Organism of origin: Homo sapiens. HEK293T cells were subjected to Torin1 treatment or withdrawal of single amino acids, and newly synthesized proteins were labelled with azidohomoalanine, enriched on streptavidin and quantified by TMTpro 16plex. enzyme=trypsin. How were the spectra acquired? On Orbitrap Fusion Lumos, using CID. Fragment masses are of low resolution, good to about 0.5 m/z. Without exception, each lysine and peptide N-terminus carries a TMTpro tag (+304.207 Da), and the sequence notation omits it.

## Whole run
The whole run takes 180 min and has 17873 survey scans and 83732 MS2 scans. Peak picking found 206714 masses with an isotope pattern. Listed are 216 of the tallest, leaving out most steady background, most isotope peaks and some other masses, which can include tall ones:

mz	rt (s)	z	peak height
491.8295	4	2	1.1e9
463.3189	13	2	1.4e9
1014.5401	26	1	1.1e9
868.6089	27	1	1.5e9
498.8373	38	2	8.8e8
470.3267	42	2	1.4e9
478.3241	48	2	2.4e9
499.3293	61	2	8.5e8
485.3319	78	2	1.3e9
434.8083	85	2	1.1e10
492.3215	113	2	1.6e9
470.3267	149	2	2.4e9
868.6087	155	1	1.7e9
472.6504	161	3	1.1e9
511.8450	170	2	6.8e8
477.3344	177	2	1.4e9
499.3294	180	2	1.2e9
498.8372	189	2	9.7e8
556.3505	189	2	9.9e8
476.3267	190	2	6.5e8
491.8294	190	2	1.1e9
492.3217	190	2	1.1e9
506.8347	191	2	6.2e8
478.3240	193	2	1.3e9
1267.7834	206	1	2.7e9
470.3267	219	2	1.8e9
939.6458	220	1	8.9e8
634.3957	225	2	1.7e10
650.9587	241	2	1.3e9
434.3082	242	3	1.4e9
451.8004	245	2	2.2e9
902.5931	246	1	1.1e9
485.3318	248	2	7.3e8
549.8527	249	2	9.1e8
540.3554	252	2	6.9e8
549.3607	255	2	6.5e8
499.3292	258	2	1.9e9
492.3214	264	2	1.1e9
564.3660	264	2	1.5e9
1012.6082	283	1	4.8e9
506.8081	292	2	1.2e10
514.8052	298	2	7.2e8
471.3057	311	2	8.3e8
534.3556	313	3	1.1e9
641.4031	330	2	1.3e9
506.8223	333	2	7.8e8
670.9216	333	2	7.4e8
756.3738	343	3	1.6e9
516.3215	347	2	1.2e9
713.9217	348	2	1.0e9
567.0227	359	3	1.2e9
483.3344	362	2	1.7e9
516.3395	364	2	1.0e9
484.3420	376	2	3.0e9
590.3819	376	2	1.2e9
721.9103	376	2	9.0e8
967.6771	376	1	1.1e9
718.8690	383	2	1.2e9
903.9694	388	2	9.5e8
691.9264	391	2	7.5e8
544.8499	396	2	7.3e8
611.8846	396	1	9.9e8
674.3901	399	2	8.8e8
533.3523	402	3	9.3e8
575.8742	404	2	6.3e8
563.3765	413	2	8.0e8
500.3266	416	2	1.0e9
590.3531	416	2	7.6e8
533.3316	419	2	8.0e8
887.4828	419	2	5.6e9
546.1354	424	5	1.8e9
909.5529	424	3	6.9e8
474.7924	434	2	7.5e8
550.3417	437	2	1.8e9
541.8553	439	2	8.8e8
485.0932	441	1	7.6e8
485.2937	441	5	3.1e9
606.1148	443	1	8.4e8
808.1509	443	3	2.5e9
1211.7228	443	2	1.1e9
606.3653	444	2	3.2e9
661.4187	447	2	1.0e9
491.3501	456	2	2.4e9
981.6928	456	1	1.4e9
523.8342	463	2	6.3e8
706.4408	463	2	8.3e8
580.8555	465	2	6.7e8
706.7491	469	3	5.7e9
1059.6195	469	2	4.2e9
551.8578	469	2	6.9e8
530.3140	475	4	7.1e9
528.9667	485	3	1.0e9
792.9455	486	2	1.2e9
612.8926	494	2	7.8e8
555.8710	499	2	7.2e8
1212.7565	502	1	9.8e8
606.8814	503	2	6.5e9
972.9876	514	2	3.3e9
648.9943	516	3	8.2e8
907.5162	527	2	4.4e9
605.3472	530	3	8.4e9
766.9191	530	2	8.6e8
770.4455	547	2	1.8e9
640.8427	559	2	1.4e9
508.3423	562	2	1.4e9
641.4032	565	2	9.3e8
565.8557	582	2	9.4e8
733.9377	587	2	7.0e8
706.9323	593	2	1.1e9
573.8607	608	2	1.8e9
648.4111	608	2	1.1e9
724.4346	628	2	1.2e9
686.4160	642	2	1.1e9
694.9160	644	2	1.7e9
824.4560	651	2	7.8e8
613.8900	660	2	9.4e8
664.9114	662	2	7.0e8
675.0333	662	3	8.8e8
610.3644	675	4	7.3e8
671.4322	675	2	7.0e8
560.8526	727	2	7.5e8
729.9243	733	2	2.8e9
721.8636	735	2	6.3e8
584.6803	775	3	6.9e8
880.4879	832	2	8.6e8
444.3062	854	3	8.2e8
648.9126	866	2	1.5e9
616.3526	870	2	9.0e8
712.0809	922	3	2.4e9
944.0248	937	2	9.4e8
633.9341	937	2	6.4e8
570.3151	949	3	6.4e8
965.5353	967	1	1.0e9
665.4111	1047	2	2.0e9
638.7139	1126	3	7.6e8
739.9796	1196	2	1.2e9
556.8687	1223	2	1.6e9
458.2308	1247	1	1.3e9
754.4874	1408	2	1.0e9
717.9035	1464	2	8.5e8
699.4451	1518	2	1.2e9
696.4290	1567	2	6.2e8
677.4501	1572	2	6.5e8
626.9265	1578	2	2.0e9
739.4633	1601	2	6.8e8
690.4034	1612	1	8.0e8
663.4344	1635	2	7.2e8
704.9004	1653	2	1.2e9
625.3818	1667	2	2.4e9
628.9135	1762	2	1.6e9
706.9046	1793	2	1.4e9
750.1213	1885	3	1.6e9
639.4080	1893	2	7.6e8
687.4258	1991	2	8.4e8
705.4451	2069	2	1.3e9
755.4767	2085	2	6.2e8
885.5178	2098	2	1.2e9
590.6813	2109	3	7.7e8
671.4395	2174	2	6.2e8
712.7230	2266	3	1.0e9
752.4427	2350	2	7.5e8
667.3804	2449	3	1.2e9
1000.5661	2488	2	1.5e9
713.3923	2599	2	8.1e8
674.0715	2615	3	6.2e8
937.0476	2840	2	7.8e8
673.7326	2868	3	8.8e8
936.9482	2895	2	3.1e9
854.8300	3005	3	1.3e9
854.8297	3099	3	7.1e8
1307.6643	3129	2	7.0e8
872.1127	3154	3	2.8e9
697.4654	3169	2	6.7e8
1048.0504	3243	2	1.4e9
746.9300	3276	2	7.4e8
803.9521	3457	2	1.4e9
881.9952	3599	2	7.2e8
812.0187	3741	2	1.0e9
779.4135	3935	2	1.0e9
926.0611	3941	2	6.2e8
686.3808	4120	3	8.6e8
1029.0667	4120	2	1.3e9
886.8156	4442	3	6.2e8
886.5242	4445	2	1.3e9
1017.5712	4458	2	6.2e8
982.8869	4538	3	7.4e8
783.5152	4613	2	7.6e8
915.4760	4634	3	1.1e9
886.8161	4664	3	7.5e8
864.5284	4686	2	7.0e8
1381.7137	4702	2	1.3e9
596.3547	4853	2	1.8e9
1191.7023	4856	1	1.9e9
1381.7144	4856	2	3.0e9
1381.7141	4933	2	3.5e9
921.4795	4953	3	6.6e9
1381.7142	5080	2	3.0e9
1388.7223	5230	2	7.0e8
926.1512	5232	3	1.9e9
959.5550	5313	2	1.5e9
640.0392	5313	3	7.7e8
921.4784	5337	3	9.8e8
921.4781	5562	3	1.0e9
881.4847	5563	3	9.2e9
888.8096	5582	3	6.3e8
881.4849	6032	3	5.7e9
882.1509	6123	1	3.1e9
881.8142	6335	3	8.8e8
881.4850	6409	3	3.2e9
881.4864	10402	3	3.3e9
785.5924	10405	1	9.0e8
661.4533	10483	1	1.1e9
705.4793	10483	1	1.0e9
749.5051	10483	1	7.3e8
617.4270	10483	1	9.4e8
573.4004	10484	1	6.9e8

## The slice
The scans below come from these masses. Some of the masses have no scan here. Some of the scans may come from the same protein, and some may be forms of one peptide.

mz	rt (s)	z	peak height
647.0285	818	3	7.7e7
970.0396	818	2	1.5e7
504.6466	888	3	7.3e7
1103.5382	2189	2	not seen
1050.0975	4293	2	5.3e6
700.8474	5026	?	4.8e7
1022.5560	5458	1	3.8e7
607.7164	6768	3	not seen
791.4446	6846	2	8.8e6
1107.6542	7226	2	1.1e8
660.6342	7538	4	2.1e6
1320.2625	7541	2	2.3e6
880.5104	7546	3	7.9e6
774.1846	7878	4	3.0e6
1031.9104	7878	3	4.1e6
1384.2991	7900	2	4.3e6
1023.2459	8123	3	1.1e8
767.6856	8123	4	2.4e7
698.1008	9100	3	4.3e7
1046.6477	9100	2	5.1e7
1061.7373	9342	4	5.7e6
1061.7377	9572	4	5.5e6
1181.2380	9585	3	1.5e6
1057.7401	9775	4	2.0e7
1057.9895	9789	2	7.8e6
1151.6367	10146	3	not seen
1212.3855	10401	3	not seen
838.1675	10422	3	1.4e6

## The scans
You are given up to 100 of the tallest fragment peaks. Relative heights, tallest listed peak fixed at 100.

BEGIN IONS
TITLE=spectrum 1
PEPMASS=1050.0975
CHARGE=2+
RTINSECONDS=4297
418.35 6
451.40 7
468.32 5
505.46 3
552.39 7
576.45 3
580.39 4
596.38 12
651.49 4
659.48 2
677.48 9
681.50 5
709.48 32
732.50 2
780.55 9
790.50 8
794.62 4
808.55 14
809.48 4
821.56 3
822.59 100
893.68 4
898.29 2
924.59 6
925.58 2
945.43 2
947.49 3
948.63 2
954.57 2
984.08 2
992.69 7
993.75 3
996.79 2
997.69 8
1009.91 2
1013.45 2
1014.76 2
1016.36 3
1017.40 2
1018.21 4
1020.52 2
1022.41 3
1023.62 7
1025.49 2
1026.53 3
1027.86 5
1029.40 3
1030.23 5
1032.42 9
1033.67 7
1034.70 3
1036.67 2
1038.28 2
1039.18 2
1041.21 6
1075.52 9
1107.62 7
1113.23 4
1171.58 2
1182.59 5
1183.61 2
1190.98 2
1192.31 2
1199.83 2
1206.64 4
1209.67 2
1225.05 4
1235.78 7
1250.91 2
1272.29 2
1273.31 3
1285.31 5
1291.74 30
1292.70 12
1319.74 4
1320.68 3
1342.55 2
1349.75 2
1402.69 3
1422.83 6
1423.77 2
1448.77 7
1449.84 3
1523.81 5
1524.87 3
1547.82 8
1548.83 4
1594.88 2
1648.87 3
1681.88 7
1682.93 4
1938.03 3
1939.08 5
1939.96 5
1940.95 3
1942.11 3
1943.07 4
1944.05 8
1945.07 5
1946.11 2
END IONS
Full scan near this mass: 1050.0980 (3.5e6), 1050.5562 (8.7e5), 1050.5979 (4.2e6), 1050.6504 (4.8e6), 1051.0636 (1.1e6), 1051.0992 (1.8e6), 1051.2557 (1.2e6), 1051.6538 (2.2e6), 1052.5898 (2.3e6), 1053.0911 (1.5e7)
Annotated peaks:
b(1): 418.35
y(1): 451.40
b(2): 505.46
y(2): 552.39
b(3): 576.45
y(3): 651.49
b(4)-18: 659.48
b(4): 677.48
y(4): 780.55
b(5)-18: 790.50
b(5): 808.55
b(5) M+1: 809.48
y(5): 893.68
y(6): 992.69
y(6) M+1: 993.75
parent-18^2+: 1041.21
b(9): 1206.64
y(9): 1291.74
y(9) M+1: 1292.70
b(10): 1319.74
b(10) M+1: 1320.68
y(10): 1422.83
y(10) M+1: 1423.77
b(11): 1448.77
b(11) M+1: 1449.84
y(11): 1523.81
y(11) M+1: 1524.87
b(12): 1547.82
b(12) M+1: 1548.83
y(12): 1594.88
b(13): 1648.87
y(13): 1681.88
y(13) M+1: 1682.93
Peptide call: LSATMPSDVLEVTK [99%]
Protein: Eukaryotic initiation factor 4A-I (EIF4A1, P60842)

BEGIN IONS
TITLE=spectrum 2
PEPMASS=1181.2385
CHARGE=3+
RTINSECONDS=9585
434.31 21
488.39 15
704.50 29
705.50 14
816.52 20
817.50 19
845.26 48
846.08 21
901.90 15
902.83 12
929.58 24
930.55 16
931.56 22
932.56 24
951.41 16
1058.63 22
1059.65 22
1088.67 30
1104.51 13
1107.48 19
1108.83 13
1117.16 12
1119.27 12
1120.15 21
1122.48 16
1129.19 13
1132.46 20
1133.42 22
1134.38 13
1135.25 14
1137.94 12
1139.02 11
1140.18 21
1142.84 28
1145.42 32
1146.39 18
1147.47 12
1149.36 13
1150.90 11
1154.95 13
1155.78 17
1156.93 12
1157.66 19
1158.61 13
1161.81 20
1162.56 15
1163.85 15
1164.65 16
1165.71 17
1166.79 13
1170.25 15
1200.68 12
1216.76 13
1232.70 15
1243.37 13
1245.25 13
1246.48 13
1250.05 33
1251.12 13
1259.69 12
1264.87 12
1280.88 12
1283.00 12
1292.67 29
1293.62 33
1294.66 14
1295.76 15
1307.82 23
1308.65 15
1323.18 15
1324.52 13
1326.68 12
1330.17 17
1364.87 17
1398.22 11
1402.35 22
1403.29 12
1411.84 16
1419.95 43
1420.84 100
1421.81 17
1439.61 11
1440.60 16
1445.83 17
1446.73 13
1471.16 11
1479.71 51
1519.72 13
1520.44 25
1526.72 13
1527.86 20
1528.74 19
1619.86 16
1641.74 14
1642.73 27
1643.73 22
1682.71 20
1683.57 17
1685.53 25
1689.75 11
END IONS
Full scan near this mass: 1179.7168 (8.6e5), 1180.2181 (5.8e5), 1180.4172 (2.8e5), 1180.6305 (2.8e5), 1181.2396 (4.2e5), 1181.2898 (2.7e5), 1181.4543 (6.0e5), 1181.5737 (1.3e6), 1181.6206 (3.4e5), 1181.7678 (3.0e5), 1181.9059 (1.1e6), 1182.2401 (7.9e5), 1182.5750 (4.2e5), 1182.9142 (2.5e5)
Annotated peaks:
b(1): 434.31
y(4): 488.39
y(6): 704.50
y(6) M+1: 705.50
b(5): 816.52
y(7): 817.50
b(12)^2+: 845.26
b(6): 929.58
b(6) M+1: 930.55
y(8): 931.56
b(7): 1058.63
b(9): 1259.69
y(11): 1292.67
b(22)^2+: 1419.95
y(12): 1439.61
b(10): 1445.83
b(10) M+1: 1446.73
y(13): 1526.72
b(24)^2+: 1527.86
y(14): 1641.74
Peptide call: EPEGVIESNWNEIVDSFDDMNLSESLLR [90%]
Protein: Eukaryotic initiation factor 4A-I (EIF4A1, P60842)

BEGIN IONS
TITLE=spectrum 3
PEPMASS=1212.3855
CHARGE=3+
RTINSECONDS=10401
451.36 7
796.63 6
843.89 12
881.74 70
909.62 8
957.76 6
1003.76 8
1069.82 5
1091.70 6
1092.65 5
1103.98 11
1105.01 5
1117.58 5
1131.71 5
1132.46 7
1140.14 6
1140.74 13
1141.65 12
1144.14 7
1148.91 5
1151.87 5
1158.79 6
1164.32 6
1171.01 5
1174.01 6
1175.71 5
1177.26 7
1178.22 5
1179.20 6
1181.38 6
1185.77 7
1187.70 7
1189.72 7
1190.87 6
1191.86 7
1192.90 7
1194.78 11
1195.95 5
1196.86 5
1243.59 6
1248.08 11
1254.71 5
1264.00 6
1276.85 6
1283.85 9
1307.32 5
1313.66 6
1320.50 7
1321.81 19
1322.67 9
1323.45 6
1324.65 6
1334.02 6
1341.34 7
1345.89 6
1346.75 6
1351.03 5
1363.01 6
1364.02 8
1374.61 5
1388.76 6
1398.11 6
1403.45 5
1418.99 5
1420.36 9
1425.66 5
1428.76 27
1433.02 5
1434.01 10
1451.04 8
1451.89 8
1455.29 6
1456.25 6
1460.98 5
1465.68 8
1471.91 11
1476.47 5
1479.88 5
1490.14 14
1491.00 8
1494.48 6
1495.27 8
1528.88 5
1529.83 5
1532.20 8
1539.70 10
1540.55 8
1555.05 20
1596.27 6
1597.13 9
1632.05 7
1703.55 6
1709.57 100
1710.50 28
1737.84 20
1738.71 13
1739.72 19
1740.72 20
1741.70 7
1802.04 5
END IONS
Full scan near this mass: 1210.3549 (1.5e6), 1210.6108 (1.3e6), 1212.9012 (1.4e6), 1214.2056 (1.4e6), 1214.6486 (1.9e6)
Annotated peaks:
b(5): 796.63
y(13)^2+: 843.89
a(6): 881.74
b(6): 909.62
y(15)^2+: 957.76
b(8)-18: 1091.70
b(8)-18 M+1: 1092.65
y(11): 1140.74
a(9): 1194.78
b(17)^2+: 1248.08
b(18)^2+: 1283.85
y(21)^2+: 1320.50
y(22)^2+: 1364.02
y(23)^2+: 1420.36
b(21)^2+: 1434.01
a(11): 1451.89
b(11): 1479.88
b(22)^2+: 1490.14
b(23)^2+: 1539.70
y(12)-18: 1555.05
b(25)^2+: 1632.05
Peptide call: TATFAISILQQ(+0.98)IELDLKATQALVLAPTR [55%] / TATFAISILQ(+0.98)QIELDLKATQALVLAPTR [25%] / TATFAISILQQIELDLKATQ(+0.98)ALVLAPTR [5%]
The site of the modification is ambiguous.
Protein: Eukaryotic initiation factor 4A-I (EIF4A1, P60842)

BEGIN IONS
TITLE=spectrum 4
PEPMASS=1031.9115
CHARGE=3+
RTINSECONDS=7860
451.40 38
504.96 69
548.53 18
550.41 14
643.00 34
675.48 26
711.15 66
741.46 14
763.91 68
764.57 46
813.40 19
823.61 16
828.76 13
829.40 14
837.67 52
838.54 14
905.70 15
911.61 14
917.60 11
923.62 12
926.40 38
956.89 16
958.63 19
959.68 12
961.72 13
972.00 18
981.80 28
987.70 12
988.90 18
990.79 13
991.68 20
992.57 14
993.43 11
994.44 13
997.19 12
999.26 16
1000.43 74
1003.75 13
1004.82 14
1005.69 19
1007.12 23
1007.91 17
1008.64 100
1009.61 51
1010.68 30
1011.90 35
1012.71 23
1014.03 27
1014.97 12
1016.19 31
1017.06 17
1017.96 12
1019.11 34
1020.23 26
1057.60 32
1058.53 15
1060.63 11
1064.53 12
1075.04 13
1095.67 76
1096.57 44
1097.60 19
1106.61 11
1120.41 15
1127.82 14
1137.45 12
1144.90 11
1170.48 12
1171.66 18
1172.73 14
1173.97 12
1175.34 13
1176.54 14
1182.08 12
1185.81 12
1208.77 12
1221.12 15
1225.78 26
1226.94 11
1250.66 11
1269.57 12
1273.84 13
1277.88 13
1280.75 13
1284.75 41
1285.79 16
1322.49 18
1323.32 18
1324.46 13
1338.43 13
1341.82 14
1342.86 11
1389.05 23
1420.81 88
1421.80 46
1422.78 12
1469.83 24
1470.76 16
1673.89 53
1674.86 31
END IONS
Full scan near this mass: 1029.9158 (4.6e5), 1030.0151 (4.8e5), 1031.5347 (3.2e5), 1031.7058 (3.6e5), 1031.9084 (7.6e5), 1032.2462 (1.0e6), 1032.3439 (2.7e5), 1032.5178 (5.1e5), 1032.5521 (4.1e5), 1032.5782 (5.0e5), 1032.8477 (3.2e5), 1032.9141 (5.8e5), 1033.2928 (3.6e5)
Annotated peaks:
y(1): 451.40
y(6)^2+: 504.96
y(7)^2+: 548.53
y(2): 550.41
b(10)^2+: 643.00
b(4): 675.48
y(10)^2+: 711.15
b(13)^2+: 763.91
b(14)^2+: 837.67
y(14)^2+: 905.70
y(5): 911.61
b(7): 958.63
b(7) M+1: 959.68
b(17)^2+: 1000.43
y(6): 1008.64
y(6) M+1: 1009.61
y(16)^2+: 1019.11
b(8): 1057.60
b(8) M+1: 1058.53
y(7): 1095.67
y(7) M+1: 1096.57
b(9): 1171.66
b(9) M+1: 1172.73
y(8): 1208.77
b(10): 1284.75
b(10) M+1: 1285.79
b(23)^2+: 1322.49
b(11): 1341.82
b(11) M+1: 1342.86
y(10): 1420.81
y(10) M+1: 1421.80
b(12): 1469.83
b(12) M+1: 1470.76
b(14): 1673.89
b(14) M+1: 1674.86
Peptide call: LAADPSVVNLGQGFPDISPPTYVK [99%]
Protein: Kynurenine--oxoglutarate transaminase 3 (KYAT3, Q6YP21)

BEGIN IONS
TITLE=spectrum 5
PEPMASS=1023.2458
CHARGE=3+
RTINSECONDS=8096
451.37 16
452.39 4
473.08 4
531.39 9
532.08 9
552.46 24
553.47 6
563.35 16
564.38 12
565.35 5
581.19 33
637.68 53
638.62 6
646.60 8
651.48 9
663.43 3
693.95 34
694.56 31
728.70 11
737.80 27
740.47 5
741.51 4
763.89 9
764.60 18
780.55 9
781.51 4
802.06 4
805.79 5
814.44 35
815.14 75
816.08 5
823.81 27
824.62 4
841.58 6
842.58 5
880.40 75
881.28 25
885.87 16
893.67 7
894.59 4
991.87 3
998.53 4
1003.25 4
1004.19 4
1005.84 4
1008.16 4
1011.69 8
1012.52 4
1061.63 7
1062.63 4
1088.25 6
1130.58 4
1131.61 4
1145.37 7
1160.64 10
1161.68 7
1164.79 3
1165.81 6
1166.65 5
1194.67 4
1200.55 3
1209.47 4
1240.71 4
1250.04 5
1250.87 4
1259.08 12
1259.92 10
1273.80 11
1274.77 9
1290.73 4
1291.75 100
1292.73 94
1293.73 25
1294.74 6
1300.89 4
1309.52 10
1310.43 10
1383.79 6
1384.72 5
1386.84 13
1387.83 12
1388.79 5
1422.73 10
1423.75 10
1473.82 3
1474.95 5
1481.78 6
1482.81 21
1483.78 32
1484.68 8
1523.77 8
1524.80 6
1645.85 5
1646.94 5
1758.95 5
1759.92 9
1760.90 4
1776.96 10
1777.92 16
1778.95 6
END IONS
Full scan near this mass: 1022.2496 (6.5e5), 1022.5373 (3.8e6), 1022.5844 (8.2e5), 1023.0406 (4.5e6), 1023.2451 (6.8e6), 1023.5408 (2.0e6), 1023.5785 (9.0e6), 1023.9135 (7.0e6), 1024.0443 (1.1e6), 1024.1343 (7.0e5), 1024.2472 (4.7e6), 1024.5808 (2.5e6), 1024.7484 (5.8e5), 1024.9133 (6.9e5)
Against scan 1, the neutral mass is about 968.54 Da heavier. Shared peaks include that scan's y(1), y(2), y(3), y(4), y(5), y(9), y(10) and y(11). Moved by the same mass: scan 1's b(1) to 1386.84 (b(10) here), b(2) to 1473.82 (b(11) here), b(4) to 1645.85 (b(13) here), b(5) to 1776.96 (b(14) here).
Annotated peaks:
y(1): 451.37
y(1) M+1: 452.39
b(7)^2+: 531.39
y(2): 552.46
y(2) M+1: 553.47
b(8)^2+: 581.19
b(9)^2+: 637.68
y(9)^2+: 646.60
y(3): 651.48
b(10)^2+: 693.95
b(11)-18^2+: 728.70
b(11)^2+: 737.80
b(12)-18^2+: 763.89
y(4): 780.55
y(4) M+1: 781.51
b(13)-18^2+: 814.44
b(13)^2+: 823.81
y(13)^2+: 841.58
b(14)-18^2+: 880.40
y(5): 893.67
y(5) M+1: 894.59
b(7): 1061.63
b(7) M+1: 1062.63
b(18)^2+: 1088.25
b(8): 1160.64
b(8) M+1: 1161.68
y(8): 1194.67
b(21)^2+: 1259.08
b(9): 1273.80
b(9) M+1: 1274.77
y(9): 1291.75
y(9) M+1: 1292.73
b(22)^2+: 1309.52
b(10): 1386.84
b(10) M+1: 1387.83
y(10): 1422.73
y(10) M+1: 1423.75
b(11): 1473.82
y(11): 1523.77
y(11) M+1: 1524.80
b(13): 1645.85
b(13) M+1: 1646.94
b(14)-18: 1758.95
b(14): 1776.96
y(14)-17: 1777.92
y(14)-17 M+1: 1778.95
Peptide call: LNSNTQVVLLSATMPSDVLEVTK [99%]
Protein: Eukaryotic initiation factor 4A-I (EIF4A1, P60842)

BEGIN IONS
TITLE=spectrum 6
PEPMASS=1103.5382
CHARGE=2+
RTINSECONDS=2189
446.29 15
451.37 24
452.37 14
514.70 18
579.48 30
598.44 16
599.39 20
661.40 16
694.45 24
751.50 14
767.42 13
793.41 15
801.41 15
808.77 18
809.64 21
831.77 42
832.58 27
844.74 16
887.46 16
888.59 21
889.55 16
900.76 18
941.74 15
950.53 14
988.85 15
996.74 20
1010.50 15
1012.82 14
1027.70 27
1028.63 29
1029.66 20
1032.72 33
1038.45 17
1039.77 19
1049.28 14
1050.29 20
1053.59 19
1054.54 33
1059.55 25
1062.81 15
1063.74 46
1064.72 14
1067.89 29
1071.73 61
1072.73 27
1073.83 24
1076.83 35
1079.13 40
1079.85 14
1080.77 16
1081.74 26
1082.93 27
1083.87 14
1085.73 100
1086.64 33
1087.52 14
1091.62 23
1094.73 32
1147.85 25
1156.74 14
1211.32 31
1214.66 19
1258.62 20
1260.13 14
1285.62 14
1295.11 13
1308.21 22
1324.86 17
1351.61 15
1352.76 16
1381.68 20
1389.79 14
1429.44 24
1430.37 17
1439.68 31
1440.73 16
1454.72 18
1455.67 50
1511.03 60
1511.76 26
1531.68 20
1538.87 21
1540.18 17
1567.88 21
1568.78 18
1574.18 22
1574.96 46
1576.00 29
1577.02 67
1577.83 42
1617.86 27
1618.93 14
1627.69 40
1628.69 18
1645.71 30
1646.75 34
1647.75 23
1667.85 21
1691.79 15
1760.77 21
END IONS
Annotated peaks:
y(1): 451.37
y(2): 579.48
y(3): 694.45
b(4): 767.42
b(7)-18: 1054.54
parent-18^2+: 1094.73
y(9): 1352.76
b(10): 1381.68
y(10): 1439.68
y(10) M+1: 1440.73
y(11): 1538.87
b(12): 1627.69
b(12) M+1: 1628.69
Peptide call: DFTVSAM(+15.99)HGDMDQK [90%]
Protein: Eukaryotic initiation factor 4A-I (EIF4A1, P60842)

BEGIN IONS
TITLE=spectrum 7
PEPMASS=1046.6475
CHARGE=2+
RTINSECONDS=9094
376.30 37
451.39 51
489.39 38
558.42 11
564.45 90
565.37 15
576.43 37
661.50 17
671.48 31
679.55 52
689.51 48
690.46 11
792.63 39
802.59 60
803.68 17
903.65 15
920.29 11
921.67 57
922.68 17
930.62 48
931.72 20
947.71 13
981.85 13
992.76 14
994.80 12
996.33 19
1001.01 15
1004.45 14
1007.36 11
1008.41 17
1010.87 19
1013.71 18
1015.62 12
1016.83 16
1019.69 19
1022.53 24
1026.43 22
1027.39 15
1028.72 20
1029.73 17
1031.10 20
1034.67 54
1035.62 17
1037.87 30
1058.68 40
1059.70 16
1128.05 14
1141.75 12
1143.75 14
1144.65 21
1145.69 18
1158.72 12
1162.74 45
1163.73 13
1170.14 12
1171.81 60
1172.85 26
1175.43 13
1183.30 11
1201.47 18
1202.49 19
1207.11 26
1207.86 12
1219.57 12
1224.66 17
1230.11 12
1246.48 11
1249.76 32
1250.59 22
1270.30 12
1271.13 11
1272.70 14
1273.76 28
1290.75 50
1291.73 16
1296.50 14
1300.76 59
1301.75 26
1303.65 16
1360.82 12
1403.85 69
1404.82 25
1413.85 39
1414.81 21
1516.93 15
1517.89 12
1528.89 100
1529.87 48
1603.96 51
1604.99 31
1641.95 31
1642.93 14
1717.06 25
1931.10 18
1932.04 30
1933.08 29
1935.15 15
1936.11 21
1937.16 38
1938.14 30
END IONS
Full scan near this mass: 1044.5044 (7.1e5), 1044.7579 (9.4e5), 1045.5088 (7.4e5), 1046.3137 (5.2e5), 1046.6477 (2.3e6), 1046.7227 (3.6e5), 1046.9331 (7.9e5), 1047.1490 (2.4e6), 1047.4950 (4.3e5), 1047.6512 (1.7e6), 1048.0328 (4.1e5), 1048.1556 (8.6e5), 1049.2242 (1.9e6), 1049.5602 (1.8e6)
Annotated peaks:
b(1): 376.30
y(1): 451.39
b(2): 489.39
b(3)-18: 558.42
y(2): 564.45
y(2) M+1: 565.37
b(3): 576.43
a(4) or y(3)-18: 661.50
b(4)-18: 671.48
y(3): 679.55
b(4): 689.51
b(4) M+1: 690.46
y(4): 792.63
b(5): 802.59
b(5) M+1: 803.68
y(5): 921.67
y(5) M+1: 922.68
b(6): 930.62
b(6) M+1: 931.72
y(6): 1034.67
y(6) M+1: 1035.62
parent-18^2+: 1037.87
b(7): 1058.68
b(7) M+1: 1059.70
a(8): 1143.75
y(7): 1162.74
y(7) M+1: 1163.73
b(8): 1171.81
b(8) M+1: 1172.85
y(8)-17: 1273.76
y(8): 1290.75
y(8) M+1: 1291.73
b(9): 1300.76
b(9) M+1: 1301.75
y(9): 1403.85
y(9) M+1: 1404.82
b(10): 1413.85
b(10) M+1: 1414.81
y(10): 1516.93
y(10) M+1: 1517.89
b(11): 1528.89
b(11) M+1: 1529.87
y(11): 1603.96
y(11) M+1: 1604.99
b(12): 1641.95
b(12) M+1: 1642.93
y(12): 1717.06
Peptide call: AISILQQIELDLK [99%]
Protein: Eukaryotic initiation factor 4A-I (EIF4A1, P60842)

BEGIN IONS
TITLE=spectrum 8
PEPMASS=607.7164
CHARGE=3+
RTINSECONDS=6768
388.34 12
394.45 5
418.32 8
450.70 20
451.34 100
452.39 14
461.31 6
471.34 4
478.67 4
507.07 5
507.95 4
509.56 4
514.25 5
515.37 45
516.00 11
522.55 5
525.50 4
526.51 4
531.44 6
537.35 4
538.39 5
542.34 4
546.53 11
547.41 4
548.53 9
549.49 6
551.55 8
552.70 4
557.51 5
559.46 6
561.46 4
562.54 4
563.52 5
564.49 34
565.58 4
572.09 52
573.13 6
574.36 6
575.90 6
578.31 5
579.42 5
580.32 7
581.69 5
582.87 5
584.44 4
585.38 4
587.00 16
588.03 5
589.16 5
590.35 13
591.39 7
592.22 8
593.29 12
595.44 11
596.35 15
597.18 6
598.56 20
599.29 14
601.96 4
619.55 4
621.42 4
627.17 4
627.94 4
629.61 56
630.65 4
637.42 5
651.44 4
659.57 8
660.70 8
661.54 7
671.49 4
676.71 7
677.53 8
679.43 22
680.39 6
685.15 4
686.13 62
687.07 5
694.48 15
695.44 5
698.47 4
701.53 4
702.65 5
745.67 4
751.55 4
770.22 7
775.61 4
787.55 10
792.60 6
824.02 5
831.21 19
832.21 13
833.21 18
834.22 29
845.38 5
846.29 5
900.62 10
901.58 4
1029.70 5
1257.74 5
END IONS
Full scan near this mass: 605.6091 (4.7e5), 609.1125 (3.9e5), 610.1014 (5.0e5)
Against scan 7, this peptide measures about 271.15 Da lighter. The peaks in common include that scan's y(1), y(2), y(3) and y(4). Shifted by that mass: that scan's b(4) to 418.32 (b(1) here), b(5) to 531.44 (b(2) here), b(6) to 659.57 (b(3) here), b(7) to 787.55 (b(4) here), b(8) to 900.62 (b(5) here).
Annotated peaks:
b(1): 418.32
b(5)^2+: 450.70
y(1): 451.34
y(1) M+1: 452.39
b(6)^2+: 515.37
b(2): 531.44
y(2)-18: 546.53
y(2): 564.49
y(2) M+1: 565.58
b(7)^2+: 572.09
b(8)^2+: 629.61
b(3): 659.57
y(3): 679.43
y(3) M+1: 680.39
b(9)^2+: 686.13
b(4): 787.55
y(4): 792.60
b(5): 900.62
b(5) M+1: 901.58
b(6): 1029.70
b(8): 1257.74
Peptide call: ILQQIELDLK [99%]
Protein: Eukaryotic initiation factor 4A-I (EIF4A1, P60842)

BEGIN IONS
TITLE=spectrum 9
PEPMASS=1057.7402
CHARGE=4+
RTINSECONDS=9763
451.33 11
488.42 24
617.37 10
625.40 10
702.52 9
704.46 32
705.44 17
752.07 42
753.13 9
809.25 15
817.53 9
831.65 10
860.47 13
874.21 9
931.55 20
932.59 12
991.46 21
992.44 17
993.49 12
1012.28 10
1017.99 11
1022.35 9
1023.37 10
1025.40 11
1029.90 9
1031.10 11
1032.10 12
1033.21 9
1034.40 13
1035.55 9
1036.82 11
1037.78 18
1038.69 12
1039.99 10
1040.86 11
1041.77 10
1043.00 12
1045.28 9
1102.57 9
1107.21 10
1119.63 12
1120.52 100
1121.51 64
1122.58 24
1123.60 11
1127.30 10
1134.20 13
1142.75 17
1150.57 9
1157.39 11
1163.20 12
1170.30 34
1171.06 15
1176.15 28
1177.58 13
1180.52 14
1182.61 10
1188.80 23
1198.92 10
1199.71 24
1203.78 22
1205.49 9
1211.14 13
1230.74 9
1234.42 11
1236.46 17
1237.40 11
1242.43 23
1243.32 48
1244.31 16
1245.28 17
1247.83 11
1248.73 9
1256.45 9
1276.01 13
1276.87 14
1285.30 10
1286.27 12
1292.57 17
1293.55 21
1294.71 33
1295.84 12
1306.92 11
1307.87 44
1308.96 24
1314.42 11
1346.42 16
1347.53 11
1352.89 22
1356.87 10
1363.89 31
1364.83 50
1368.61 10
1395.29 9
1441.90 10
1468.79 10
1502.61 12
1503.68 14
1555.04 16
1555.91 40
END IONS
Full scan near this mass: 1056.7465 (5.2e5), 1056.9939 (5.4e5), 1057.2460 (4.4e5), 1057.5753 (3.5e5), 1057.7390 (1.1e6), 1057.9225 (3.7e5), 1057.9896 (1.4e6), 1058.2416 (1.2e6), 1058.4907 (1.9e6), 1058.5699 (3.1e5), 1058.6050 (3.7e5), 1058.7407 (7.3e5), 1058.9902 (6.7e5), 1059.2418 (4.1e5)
Compared with scan 2, this peptide measures about 686.24 Da heavier. Shared peaks include that scan's y(4), y(6), y(7), y(8) and y(11). Shifted by that mass: scan 2's b(1) to 1120.52 (b(8) here), b(5) to 1502.61 (b(12) here).
Annotated peaks:
y(4): 488.42
y(5): 617.37
y(6): 704.46
y(6) M+1: 705.44
b(12)^2+: 752.07
y(7): 817.53
b(6): 860.47
y(8): 931.55
y(8) M+1: 932.59
b(7): 991.46
b(7) M+1: 992.44
b(8): 1120.52
b(8) M+1: 1121.51
y(10): 1177.58
y(11): 1292.57
y(23)^2+: 1363.89
b(23)^2+: 1395.29
y(25)^2+: 1441.90
b(24)^2+: 1468.79
b(12): 1502.61
y(27)^2+: 1555.04
Peptide call: DNGPDGMEPEGVIESNWNEIVDSFDDMNLSESLLR [90%]
Protein: Eukaryotic initiation factor 4A-I (EIF4A1, P60842)

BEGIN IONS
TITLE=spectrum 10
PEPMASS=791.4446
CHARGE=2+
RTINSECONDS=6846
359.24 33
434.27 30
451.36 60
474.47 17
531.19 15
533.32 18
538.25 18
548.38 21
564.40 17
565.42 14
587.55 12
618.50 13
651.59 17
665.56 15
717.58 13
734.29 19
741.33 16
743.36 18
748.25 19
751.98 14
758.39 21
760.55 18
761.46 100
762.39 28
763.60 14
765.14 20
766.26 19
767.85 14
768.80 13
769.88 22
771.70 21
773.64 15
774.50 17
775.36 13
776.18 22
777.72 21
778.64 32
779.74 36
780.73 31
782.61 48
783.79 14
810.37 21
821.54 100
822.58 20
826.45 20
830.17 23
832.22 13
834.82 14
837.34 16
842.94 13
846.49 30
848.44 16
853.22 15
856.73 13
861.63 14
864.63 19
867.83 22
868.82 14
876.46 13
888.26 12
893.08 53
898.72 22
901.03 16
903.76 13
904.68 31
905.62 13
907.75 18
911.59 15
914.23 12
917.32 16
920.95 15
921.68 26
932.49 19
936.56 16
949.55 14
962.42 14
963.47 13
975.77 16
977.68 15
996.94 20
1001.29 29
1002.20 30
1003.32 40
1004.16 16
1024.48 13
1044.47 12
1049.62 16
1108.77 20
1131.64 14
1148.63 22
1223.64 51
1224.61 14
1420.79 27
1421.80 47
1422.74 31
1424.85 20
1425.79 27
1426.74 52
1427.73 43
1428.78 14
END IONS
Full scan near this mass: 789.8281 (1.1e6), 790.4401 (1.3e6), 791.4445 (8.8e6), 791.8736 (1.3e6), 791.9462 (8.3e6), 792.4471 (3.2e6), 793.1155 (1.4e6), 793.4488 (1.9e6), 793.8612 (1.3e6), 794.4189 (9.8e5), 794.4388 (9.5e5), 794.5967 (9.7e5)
Annotated peaks:
y(3): 359.24
b(1): 434.27
b(2): 533.32
a(3): 618.50
y(6): 734.29
b(4)-18: 743.36
b(4): 761.46
b(4) M+1: 762.39
parent-18^2+: 782.61
y(7): 821.54
y(7) M+1: 822.58
b(5): 848.44
y(8): 936.56
y(9): 1049.62
y(10)-17: 1131.64
y(10): 1148.63
b(8): 1223.64
b(8) M+1: 1224.61
Peptide call: EVLDSFLDLAR [99%]
Protein: Neutral amino acid transporter B(0) (SLC1A5, Q15758)

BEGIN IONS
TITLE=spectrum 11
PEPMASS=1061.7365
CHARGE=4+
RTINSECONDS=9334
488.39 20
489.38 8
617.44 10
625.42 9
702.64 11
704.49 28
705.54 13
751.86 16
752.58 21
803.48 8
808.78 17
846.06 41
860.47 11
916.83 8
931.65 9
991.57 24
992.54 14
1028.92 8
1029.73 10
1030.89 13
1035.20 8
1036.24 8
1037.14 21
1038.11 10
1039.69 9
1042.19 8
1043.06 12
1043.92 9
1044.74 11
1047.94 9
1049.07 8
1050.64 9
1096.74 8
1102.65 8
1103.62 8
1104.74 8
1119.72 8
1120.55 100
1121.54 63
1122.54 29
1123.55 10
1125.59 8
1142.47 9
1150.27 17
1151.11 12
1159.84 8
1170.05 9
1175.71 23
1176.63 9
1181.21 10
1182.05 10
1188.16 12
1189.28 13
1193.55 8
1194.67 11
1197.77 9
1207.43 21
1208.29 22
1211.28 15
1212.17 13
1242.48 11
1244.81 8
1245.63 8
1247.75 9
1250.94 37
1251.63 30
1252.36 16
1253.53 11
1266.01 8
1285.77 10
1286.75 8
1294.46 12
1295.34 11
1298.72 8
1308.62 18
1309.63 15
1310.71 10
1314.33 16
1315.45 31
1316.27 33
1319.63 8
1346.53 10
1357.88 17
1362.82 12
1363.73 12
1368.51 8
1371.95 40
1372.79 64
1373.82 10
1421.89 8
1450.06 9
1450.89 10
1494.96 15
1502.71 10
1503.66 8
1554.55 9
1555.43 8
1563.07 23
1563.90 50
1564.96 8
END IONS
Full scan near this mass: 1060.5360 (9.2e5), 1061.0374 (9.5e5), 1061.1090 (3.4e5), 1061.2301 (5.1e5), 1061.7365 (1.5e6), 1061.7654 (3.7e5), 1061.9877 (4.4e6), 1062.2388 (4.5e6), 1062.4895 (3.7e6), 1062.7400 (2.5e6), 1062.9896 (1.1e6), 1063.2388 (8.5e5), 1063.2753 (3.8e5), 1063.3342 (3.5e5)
Against scan 9, the neutral mass is about 15.99 Da heavier. Shared peaks include that scan's b(6), b(8), b(12), y(4), y(5), y(6) and y(8). Shifted by that mass, divided by the ion's charge: that scan's y(10) to 1193.55, y(11) to 1308.62, y(23)^2+ to 1371.95, y(27)^2+ to 1563.07.
Annotated peaks:
y(4): 488.39
y(4) M+1: 489.38
y(5): 617.44
y(6): 704.49
y(6) M+1: 705.54
b(5): 803.48
b(6): 860.47
y(8): 931.65
b(8)-18: 1102.65
b(8): 1120.55
b(8) M+1: 1121.54
y(19)^2+: 1150.27
b(19)^2+: 1188.16
y(10): 1193.55
b(20)^2+: 1244.81
y(21)^2+: 1250.94
b(21)^2+: 1294.46
y(11): 1308.62
y(11) M+1: 1309.63
y(22)^2+: 1315.45
y(23)^2+: 1371.95
b(12): 1502.71
b(12) M+1: 1503.66
y(27)^2+: 1563.07
Peptide call: DNGPDGMEPEGVIESNWNEIVDSFDDM(+15.99)NLSESLLR [90%]
Protein: Eukaryotic initiation factor 4A-I (EIF4A1, P60842)

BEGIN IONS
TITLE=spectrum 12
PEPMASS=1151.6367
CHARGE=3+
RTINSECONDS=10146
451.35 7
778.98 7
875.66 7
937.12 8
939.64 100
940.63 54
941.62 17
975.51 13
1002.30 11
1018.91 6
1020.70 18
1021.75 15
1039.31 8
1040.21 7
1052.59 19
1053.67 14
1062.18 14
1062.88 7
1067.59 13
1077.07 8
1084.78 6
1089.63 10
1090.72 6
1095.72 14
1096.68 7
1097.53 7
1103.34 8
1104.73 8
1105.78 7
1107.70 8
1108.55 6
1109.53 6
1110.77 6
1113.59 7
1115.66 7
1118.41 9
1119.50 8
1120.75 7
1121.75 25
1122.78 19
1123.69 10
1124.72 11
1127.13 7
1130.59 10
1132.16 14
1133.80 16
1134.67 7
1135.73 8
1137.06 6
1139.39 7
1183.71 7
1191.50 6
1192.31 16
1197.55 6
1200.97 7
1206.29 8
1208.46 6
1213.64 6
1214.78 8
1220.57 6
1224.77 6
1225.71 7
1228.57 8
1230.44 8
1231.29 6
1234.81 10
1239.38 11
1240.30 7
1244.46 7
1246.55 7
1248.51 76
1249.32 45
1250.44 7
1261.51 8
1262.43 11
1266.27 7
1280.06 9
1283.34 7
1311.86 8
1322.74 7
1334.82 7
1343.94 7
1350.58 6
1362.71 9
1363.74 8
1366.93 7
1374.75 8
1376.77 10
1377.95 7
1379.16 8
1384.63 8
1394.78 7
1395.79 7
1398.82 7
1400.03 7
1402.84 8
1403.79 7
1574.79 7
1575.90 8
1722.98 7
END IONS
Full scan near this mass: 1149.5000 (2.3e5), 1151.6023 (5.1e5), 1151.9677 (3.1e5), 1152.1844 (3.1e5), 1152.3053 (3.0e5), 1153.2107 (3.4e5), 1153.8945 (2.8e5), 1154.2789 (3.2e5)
Annotated peaks:
y(1): 451.35
y(5): 939.64
b(6): 1020.70
b(6) M+1: 1021.75
y(6): 1052.59
y(6) M+1: 1053.67
b(18)-18^2+: 1062.18
b(7): 1121.75
b(7) M+1: 1122.78
y(7)-18: 1135.73
y(8): 1224.77
b(22)-18^2+: 1248.51
y(22)^2+: 1266.27
y(9): 1311.86
y(23)^2+: 1322.74
b(24)^2+: 1362.71
y(10): 1398.82
b(10): 1402.84
b(10) M+1: 1403.79
Peptide call: FLWGIVTPLATAFGTSSSSATLPLM(+15.99)MK with an M+1 precursor [45%] / FLWGIVTPLATAFGTSSSSATLPLMM(+15.99)K with an M+1 precursor [40%]
The site of the modification is ambiguous.
Protein: Neutral amino acid transporter B(0) (SLC1A5, Q15758)

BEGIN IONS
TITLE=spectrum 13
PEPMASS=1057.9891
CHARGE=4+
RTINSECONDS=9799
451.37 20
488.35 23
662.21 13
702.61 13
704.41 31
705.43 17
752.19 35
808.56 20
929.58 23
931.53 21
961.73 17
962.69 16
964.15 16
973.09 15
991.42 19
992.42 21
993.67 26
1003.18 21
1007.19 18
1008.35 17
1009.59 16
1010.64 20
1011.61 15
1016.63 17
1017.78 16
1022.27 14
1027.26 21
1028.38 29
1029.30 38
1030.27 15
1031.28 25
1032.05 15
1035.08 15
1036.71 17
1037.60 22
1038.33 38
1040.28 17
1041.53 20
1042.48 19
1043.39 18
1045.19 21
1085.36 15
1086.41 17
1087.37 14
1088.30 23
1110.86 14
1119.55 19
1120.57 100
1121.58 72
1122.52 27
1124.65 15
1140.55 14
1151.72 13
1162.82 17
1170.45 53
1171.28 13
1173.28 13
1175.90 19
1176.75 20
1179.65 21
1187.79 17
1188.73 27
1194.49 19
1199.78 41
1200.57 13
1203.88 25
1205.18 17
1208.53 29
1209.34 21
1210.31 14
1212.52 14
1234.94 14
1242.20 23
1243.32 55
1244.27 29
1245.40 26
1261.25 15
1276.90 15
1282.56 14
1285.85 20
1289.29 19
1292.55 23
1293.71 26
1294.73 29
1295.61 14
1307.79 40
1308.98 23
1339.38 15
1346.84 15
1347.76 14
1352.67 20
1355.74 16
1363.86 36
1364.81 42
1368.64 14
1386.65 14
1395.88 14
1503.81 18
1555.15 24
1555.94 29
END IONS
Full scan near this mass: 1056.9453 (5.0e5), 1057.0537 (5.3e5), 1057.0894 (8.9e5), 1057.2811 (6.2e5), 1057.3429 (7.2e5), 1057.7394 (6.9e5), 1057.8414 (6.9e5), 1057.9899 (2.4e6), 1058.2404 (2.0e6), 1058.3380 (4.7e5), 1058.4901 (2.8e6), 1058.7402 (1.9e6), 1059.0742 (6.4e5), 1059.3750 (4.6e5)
Annotated peaks:
y(4): 488.35
y(6): 704.41
y(6) M+1: 705.43
y(8): 931.53
b(7): 992.42
b(19)^2+: 1188.73
y(11): 1292.55
b(21)^2+: 1294.73
y(23)^2+: 1363.86
b(11)-18 or b(23)-18^2+: 1386.65
b(23)^2+: 1395.88
b(12): 1503.81
Peptide call: DN(+0.98)GPDGMEPEGVIESNWNEIVDSFDDMNLSESLLR [35%] / DNGPDGMEPEGVIESNWNEIVDSFDDMNLSESLLR with an M+1 precursor [30%] / DNGPDGMEPEGVIESNWN(+0.98)EIVDSFDDMNLSESLLR [5%] / DNGPDGMEPEGVIESN(+0.98)WNEIVDSFDDMNLSESLLR [5%]
Protein: Eukaryotic initiation factor 4A-I (EIF4A1, P60842), if the peptide is right

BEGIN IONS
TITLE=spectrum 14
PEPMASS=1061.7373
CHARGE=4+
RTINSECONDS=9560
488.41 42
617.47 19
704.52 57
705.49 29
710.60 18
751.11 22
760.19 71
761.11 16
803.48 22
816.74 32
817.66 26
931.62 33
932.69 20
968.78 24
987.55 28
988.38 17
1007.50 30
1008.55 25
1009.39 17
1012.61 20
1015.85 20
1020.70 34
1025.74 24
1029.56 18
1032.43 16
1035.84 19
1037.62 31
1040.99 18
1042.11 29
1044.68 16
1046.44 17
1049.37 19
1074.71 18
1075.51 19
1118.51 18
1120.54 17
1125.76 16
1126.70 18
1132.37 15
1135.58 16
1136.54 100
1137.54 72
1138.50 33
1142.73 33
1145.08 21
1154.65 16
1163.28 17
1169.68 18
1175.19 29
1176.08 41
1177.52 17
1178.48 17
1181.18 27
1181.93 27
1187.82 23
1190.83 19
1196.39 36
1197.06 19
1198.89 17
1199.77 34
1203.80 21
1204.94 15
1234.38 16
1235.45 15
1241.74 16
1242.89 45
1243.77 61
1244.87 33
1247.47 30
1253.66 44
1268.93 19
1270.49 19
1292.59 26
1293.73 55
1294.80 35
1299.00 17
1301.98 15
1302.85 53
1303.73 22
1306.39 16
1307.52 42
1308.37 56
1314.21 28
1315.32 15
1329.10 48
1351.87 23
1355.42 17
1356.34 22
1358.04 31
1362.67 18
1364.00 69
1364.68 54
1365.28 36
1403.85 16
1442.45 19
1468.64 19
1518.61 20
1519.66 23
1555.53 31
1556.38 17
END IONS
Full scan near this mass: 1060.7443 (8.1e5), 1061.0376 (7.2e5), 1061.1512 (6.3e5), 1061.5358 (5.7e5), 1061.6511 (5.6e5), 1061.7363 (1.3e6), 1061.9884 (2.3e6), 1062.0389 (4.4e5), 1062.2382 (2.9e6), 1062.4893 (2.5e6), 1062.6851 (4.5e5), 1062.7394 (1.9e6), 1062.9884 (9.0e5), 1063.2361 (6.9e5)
The same precursor as scan 11, but 4 min later. A modification may sit on another residue here, which would move the fragments between the two sites. Shared peaks include scan 11's b(5), y(4), y(5), y(6) and y(8).
Annotated peaks:
y(4): 488.41
y(5): 617.47
y(6): 704.52
y(6) M+1: 705.49
b(5): 803.48
y(8): 931.62
y(8) M+1: 932.69
b(7): 1007.50
y(18)^2+: 1049.37
b(17)^2+: 1074.71
b(8)-18: 1118.51
b(8): 1136.54
b(8) M+1: 1137.54
y(10): 1177.52
b(19)^2+: 1196.39
y(21)^2+: 1242.89
b(20)-18^2+: 1243.77
y(11): 1292.59
y(22)^2+: 1307.52
b(10): 1362.67
y(23)^2+: 1364.00
b(12): 1518.61
b(12) M+1: 1519.66
Peptide call: DNGPDGM(+15.99)EPEGVIESNWNEIVDSFDDMNLSESLLR [85%]
Protein: Eukaryotic initiation factor 4A-I (EIF4A1, P60842)

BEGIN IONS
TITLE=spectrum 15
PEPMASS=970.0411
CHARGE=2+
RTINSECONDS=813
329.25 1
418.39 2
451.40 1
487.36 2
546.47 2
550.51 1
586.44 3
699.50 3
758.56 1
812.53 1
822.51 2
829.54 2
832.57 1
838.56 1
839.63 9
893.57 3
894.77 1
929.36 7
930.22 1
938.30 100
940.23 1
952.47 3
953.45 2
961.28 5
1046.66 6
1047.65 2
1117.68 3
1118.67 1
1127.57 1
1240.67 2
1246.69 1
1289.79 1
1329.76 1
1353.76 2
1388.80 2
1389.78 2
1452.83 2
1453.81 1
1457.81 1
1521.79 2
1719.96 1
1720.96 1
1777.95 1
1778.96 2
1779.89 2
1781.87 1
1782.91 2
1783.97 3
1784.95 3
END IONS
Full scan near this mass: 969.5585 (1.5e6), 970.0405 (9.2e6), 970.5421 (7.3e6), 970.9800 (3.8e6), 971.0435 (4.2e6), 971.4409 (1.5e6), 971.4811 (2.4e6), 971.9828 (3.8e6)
Annotated peaks:
y(3): 329.25
b(1): 418.39
y(5): 487.36
b(2): 546.47
y(6): 586.44
y(7): 699.50
b(4): 822.51
b(5): 893.57
b(5) M+1: 894.77
parent-18^2+: 961.28
y(10): 1046.66
y(10) M+1: 1047.65
y(11): 1117.68
y(11) M+1: 1118.67
b(8): 1240.67
b(9): 1353.76
b(10): 1452.83
b(10) M+1: 1453.81
Peptide call: LQM(+15.99)EAPHIIVGTPGR [99%]
Protein: Eukaryotic initiation factor 4A-I (EIF4A1, P60842)

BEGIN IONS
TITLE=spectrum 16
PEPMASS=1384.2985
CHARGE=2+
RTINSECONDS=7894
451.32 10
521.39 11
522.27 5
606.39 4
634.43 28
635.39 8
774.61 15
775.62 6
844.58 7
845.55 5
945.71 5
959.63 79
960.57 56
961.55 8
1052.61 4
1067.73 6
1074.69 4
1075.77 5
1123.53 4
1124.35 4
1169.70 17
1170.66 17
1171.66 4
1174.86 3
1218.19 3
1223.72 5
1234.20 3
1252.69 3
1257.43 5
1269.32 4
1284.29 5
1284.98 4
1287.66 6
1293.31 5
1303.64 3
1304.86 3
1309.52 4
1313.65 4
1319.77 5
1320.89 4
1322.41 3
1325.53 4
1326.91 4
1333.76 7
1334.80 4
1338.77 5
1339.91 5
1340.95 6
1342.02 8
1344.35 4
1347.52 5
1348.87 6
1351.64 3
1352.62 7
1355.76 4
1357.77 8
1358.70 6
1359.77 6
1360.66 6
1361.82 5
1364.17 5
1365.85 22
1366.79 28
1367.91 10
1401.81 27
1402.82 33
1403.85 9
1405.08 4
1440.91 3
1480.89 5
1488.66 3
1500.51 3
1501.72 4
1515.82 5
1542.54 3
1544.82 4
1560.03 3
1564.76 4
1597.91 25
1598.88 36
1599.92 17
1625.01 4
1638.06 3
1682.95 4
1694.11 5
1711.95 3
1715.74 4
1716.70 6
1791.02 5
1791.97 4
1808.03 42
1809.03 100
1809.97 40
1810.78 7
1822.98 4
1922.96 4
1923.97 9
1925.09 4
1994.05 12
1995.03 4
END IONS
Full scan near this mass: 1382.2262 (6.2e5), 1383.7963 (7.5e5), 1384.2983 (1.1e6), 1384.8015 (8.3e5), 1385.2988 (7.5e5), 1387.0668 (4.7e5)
Annotated peaks:
y(1): 451.32
b(2): 521.39
b(2) M+1: 522.27
a(3): 606.39
b(3): 634.43
b(3) M+1: 635.39
y(4): 774.61
y(4) M+1: 775.62
b(5): 844.58
b(5) M+1: 845.55
y(6): 945.71
b(6): 959.63
b(6) M+1: 960.57
y(7): 1074.69
b(8): 1169.70
y(9)-17: 1287.66
b(10): 1365.85
y(10): 1401.81
y(12): 1597.91
y(14)-17: 1791.02
y(14)-17 M+1: 1791.97
y(14): 1808.03
Peptide call: SELPLDPLPVPTEEGNPLLK with an M+1 precursor [55%] / SELPLDPLPVPTEEGN(+0.98)PLLK [45%]
The extra dalton could be deamidation or an isotope peak.
Protein: Neutral amino acid transporter B(0) (SLC1A5, Q15758)

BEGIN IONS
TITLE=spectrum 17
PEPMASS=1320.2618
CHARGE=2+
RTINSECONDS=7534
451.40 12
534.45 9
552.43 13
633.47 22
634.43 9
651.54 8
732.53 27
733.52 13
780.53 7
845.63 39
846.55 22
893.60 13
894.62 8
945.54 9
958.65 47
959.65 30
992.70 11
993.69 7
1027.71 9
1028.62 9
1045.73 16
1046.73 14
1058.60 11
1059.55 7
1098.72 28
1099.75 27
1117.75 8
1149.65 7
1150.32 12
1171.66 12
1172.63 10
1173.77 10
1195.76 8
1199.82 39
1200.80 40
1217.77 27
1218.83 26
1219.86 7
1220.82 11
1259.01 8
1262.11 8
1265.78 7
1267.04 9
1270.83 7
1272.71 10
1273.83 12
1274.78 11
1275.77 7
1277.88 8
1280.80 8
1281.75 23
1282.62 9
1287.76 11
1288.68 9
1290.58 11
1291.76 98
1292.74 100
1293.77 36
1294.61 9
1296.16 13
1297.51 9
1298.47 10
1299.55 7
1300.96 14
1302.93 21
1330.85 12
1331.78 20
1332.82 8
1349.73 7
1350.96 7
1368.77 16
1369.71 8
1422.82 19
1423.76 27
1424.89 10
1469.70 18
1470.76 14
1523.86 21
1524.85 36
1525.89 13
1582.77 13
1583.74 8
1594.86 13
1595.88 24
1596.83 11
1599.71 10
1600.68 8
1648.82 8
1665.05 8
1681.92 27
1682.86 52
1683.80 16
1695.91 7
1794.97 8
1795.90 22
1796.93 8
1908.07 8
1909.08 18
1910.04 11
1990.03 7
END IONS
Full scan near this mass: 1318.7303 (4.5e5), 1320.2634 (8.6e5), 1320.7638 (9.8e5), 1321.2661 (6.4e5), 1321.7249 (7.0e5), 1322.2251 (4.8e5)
Relative to scan 5, this peptide measures about 428.21 Da lighter. Recurring here: that scan's y(1), y(2), y(3), y(4), y(5), y(9), y(10) and y(11). Moved by the same mass: scan 5's b(8) to 732.53 (b(4) here), b(9) to 845.63 (b(5) here), b(10) to 958.65 (b(6) here), b(11) to 1045.73 (b(7) here), b(13) to 1217.77 (b(9) here).
Annotated peaks:
y(1): 451.40
b(2) or y(2)-18: 534.45
y(2): 552.43
b(3) or y(3)-18: 633.47
y(3): 651.54
b(4): 732.53
b(4) M+1: 733.52
y(4): 780.53
b(5): 845.63
b(5) M+1: 846.55
y(5): 893.60
y(5) M+1: 894.62
b(6): 958.65
b(6) M+1: 959.65
y(6): 992.70
y(6) M+1: 993.69
b(7)-18: 1027.71
b(7)-17: 1028.62
b(7): 1045.73
b(8)-18: 1098.72
y(18)^2+: 1117.75
b(9)-18: 1199.82
b(9)-17: 1200.80
b(9): 1217.77
b(9) M+1: 1218.83
y(9): 1291.76
y(9) M+1: 1292.74
b(10)-18: 1330.85
b(10)-17: 1331.78
b(10)-17 M+1: 1332.82
y(10): 1422.82
y(11): 1523.86
y(12): 1594.86
y(13): 1681.92
y(14): 1794.97
y(15): 1908.07
y(16)-17: 1990.03
Peptide call: TQVVLLSATMPSDVLEVTK [99%]
Protein: Eukaryotic initiation factor 4A-I (EIF4A1, P60842)

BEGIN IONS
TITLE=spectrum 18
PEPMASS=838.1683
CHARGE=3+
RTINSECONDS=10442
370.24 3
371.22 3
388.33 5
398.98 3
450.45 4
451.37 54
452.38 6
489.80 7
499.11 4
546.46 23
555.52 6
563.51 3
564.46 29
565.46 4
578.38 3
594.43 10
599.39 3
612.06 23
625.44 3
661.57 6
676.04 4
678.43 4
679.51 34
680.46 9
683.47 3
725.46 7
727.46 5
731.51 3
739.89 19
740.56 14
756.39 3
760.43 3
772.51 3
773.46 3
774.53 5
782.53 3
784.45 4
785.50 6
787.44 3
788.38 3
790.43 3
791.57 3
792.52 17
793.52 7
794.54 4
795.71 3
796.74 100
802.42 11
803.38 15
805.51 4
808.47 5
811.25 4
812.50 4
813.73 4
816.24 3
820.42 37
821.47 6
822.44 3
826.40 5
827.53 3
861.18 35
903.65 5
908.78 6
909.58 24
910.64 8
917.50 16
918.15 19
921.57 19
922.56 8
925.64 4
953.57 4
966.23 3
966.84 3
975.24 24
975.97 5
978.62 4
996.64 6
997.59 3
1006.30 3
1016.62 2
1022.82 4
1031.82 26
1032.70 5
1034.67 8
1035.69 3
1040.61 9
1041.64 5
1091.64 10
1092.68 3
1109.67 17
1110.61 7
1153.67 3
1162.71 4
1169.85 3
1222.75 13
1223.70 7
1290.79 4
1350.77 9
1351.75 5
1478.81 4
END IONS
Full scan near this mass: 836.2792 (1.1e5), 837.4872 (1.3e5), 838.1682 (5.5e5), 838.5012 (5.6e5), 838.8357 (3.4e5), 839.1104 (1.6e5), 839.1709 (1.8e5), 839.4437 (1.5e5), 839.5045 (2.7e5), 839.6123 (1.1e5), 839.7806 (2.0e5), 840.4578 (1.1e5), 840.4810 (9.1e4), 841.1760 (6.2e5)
Against scan 7, the neutral mass is about 420.20 Da heavier. Shared peaks include that scan's y(1), y(2), y(3), y(4), y(5), y(6), y(7) and y(8). Moved by the same mass: scan 7's b(2) to 909.58 (b(6) here), b(3) to 996.64 (b(7) here), b(4) to 1109.67 (b(8) here), b(5) to 1222.75 (b(9) here), b(6) to 1350.77 (b(10) here).
Annotated peaks:
y(1): 451.37
y(1) M+1: 452.38
y(2)-18 or b(8)-18^2+: 546.46
y(2): 564.46
y(2) M+1: 565.46
b(3): 578.38
b(9)^2+: 612.06
y(3): 679.51
y(3) M+1: 680.46
b(4): 725.46
b(11)^2+: 739.89
y(4)-18: 774.53
y(4): 792.52
b(12)^2+: 796.74
y(11)^2+: 802.42
b(13)^2+: 861.18
b(6): 909.58
b(6) M+1: 910.64
b(14)^2+: 917.50
y(5): 921.57
y(5) M+1: 922.56
b(15)^2+: 975.24
b(7)-18: 978.62
b(7): 996.64
b(7) M+1: 997.59
y(6)-18: 1016.62
b(16)^2+: 1031.82
y(6): 1034.67
y(6) M+1: 1035.69
b(8)-18: 1091.64
b(8)-18 M+1: 1092.68
b(8): 1109.67
b(8) M+1: 1110.61
y(7): 1162.71
b(9): 1222.75
b(9) M+1: 1223.70
y(8): 1290.79
b(10): 1350.77
b(10) M+1: 1351.75
b(11): 1478.81
Peptide call: TATFAISILQQIELDLK [99%]
Protein: Eukaryotic initiation factor 4A-I (EIF4A1, P60842)

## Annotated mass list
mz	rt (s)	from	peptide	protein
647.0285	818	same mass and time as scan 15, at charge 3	LQM(+15.99)EAPHIIVGTPGR	EIF4A1
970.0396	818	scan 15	LQM(+15.99)EAPHIIVGTPGR	EIF4A1
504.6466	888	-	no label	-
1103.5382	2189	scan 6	DFTVSAM(+15.99)HGDMDQK	EIF4A1
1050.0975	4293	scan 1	LSATMPSDVLEVTK	EIF4A1
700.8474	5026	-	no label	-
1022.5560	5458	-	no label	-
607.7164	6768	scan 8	ILQQIELDLK	EIF4A1
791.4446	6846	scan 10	EVLDSFLDLAR	SLC1A5
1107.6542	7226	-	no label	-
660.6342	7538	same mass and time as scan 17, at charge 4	TQVVLLSATMPSDVLEVTK	EIF4A1
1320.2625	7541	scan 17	TQVVLLSATMPSDVLEVTK	EIF4A1
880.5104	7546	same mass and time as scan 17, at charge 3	TQVVLLSATMPSDVLEVTK	EIF4A1
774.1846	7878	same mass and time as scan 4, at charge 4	LAADPSVVNLGQGFPDISPPTYVK	KYAT3
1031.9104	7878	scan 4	LAADPSVVNLGQGFPDISPPTYVK	KYAT3
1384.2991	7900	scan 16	SELPLDPLPVPTEEGNPLLK with an M+1 precursor (uncertain)	SLC1A5
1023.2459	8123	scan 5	LNSNTQVVLLSATMPSDVLEVTK	EIF4A1
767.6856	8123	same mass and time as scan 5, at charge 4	LNSNTQVVLLSATMPSDVLEVTK	EIF4A1
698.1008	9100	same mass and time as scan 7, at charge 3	AISILQQIELDLK	EIF4A1
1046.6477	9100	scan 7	AISILQQIELDLK	EIF4A1
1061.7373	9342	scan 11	DNGPDGMEPEGVIESNWNEIVDSFDDM(+15.99)NLSESLLR	EIF4A1
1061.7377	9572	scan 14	DNGPDGM(+15.99)EPEGVIESNWNEIVDSFDDMNLSESLLR	EIF4A1
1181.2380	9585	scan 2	EPEGVIESNWNEIVDSFDDMNLSESLLR	EIF4A1
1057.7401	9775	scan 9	DNGPDGMEPEGVIESNWNEIVDSFDDMNLSESLLR	EIF4A1
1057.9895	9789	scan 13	DN(+0.98)GPDGMEPEGVIESNWNEIVDSFDDMNLSESLLR (only a guess)	EIF4A1, if the peptide is right
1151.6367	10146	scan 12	FLWGIVTPLATAFGTSSSSATLPLM(+15.99)MK with an M+1 precursor (site uncertain)	SLC1A5
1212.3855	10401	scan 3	TATFAISILQQ(+0.98)IELDLKATQALVLAPTR (site uncertain)	EIF4A1
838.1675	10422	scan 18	TATFAISILQQIELDLK	EIF4A1

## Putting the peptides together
- Scans 1, 2, 3, 5, 6, 7, 8, 9, 11, 14, 15, 17 and 18: 11 peptides of Eukaryotic initiation factor 4A-I (EIF4A1, P60842). These scans cover residues 11-45, 83-110, 147-161, 203-225 and 296-309 of its 406 residues. Scan 13 may belong here too.
- Scans 10, 12 and 16: 3 peptides of Neutral amino acid transporter B(0) (SLC1A5, Q15758). These scans cover residues 179-189, 336-362 and 503-522 of its 541 residues.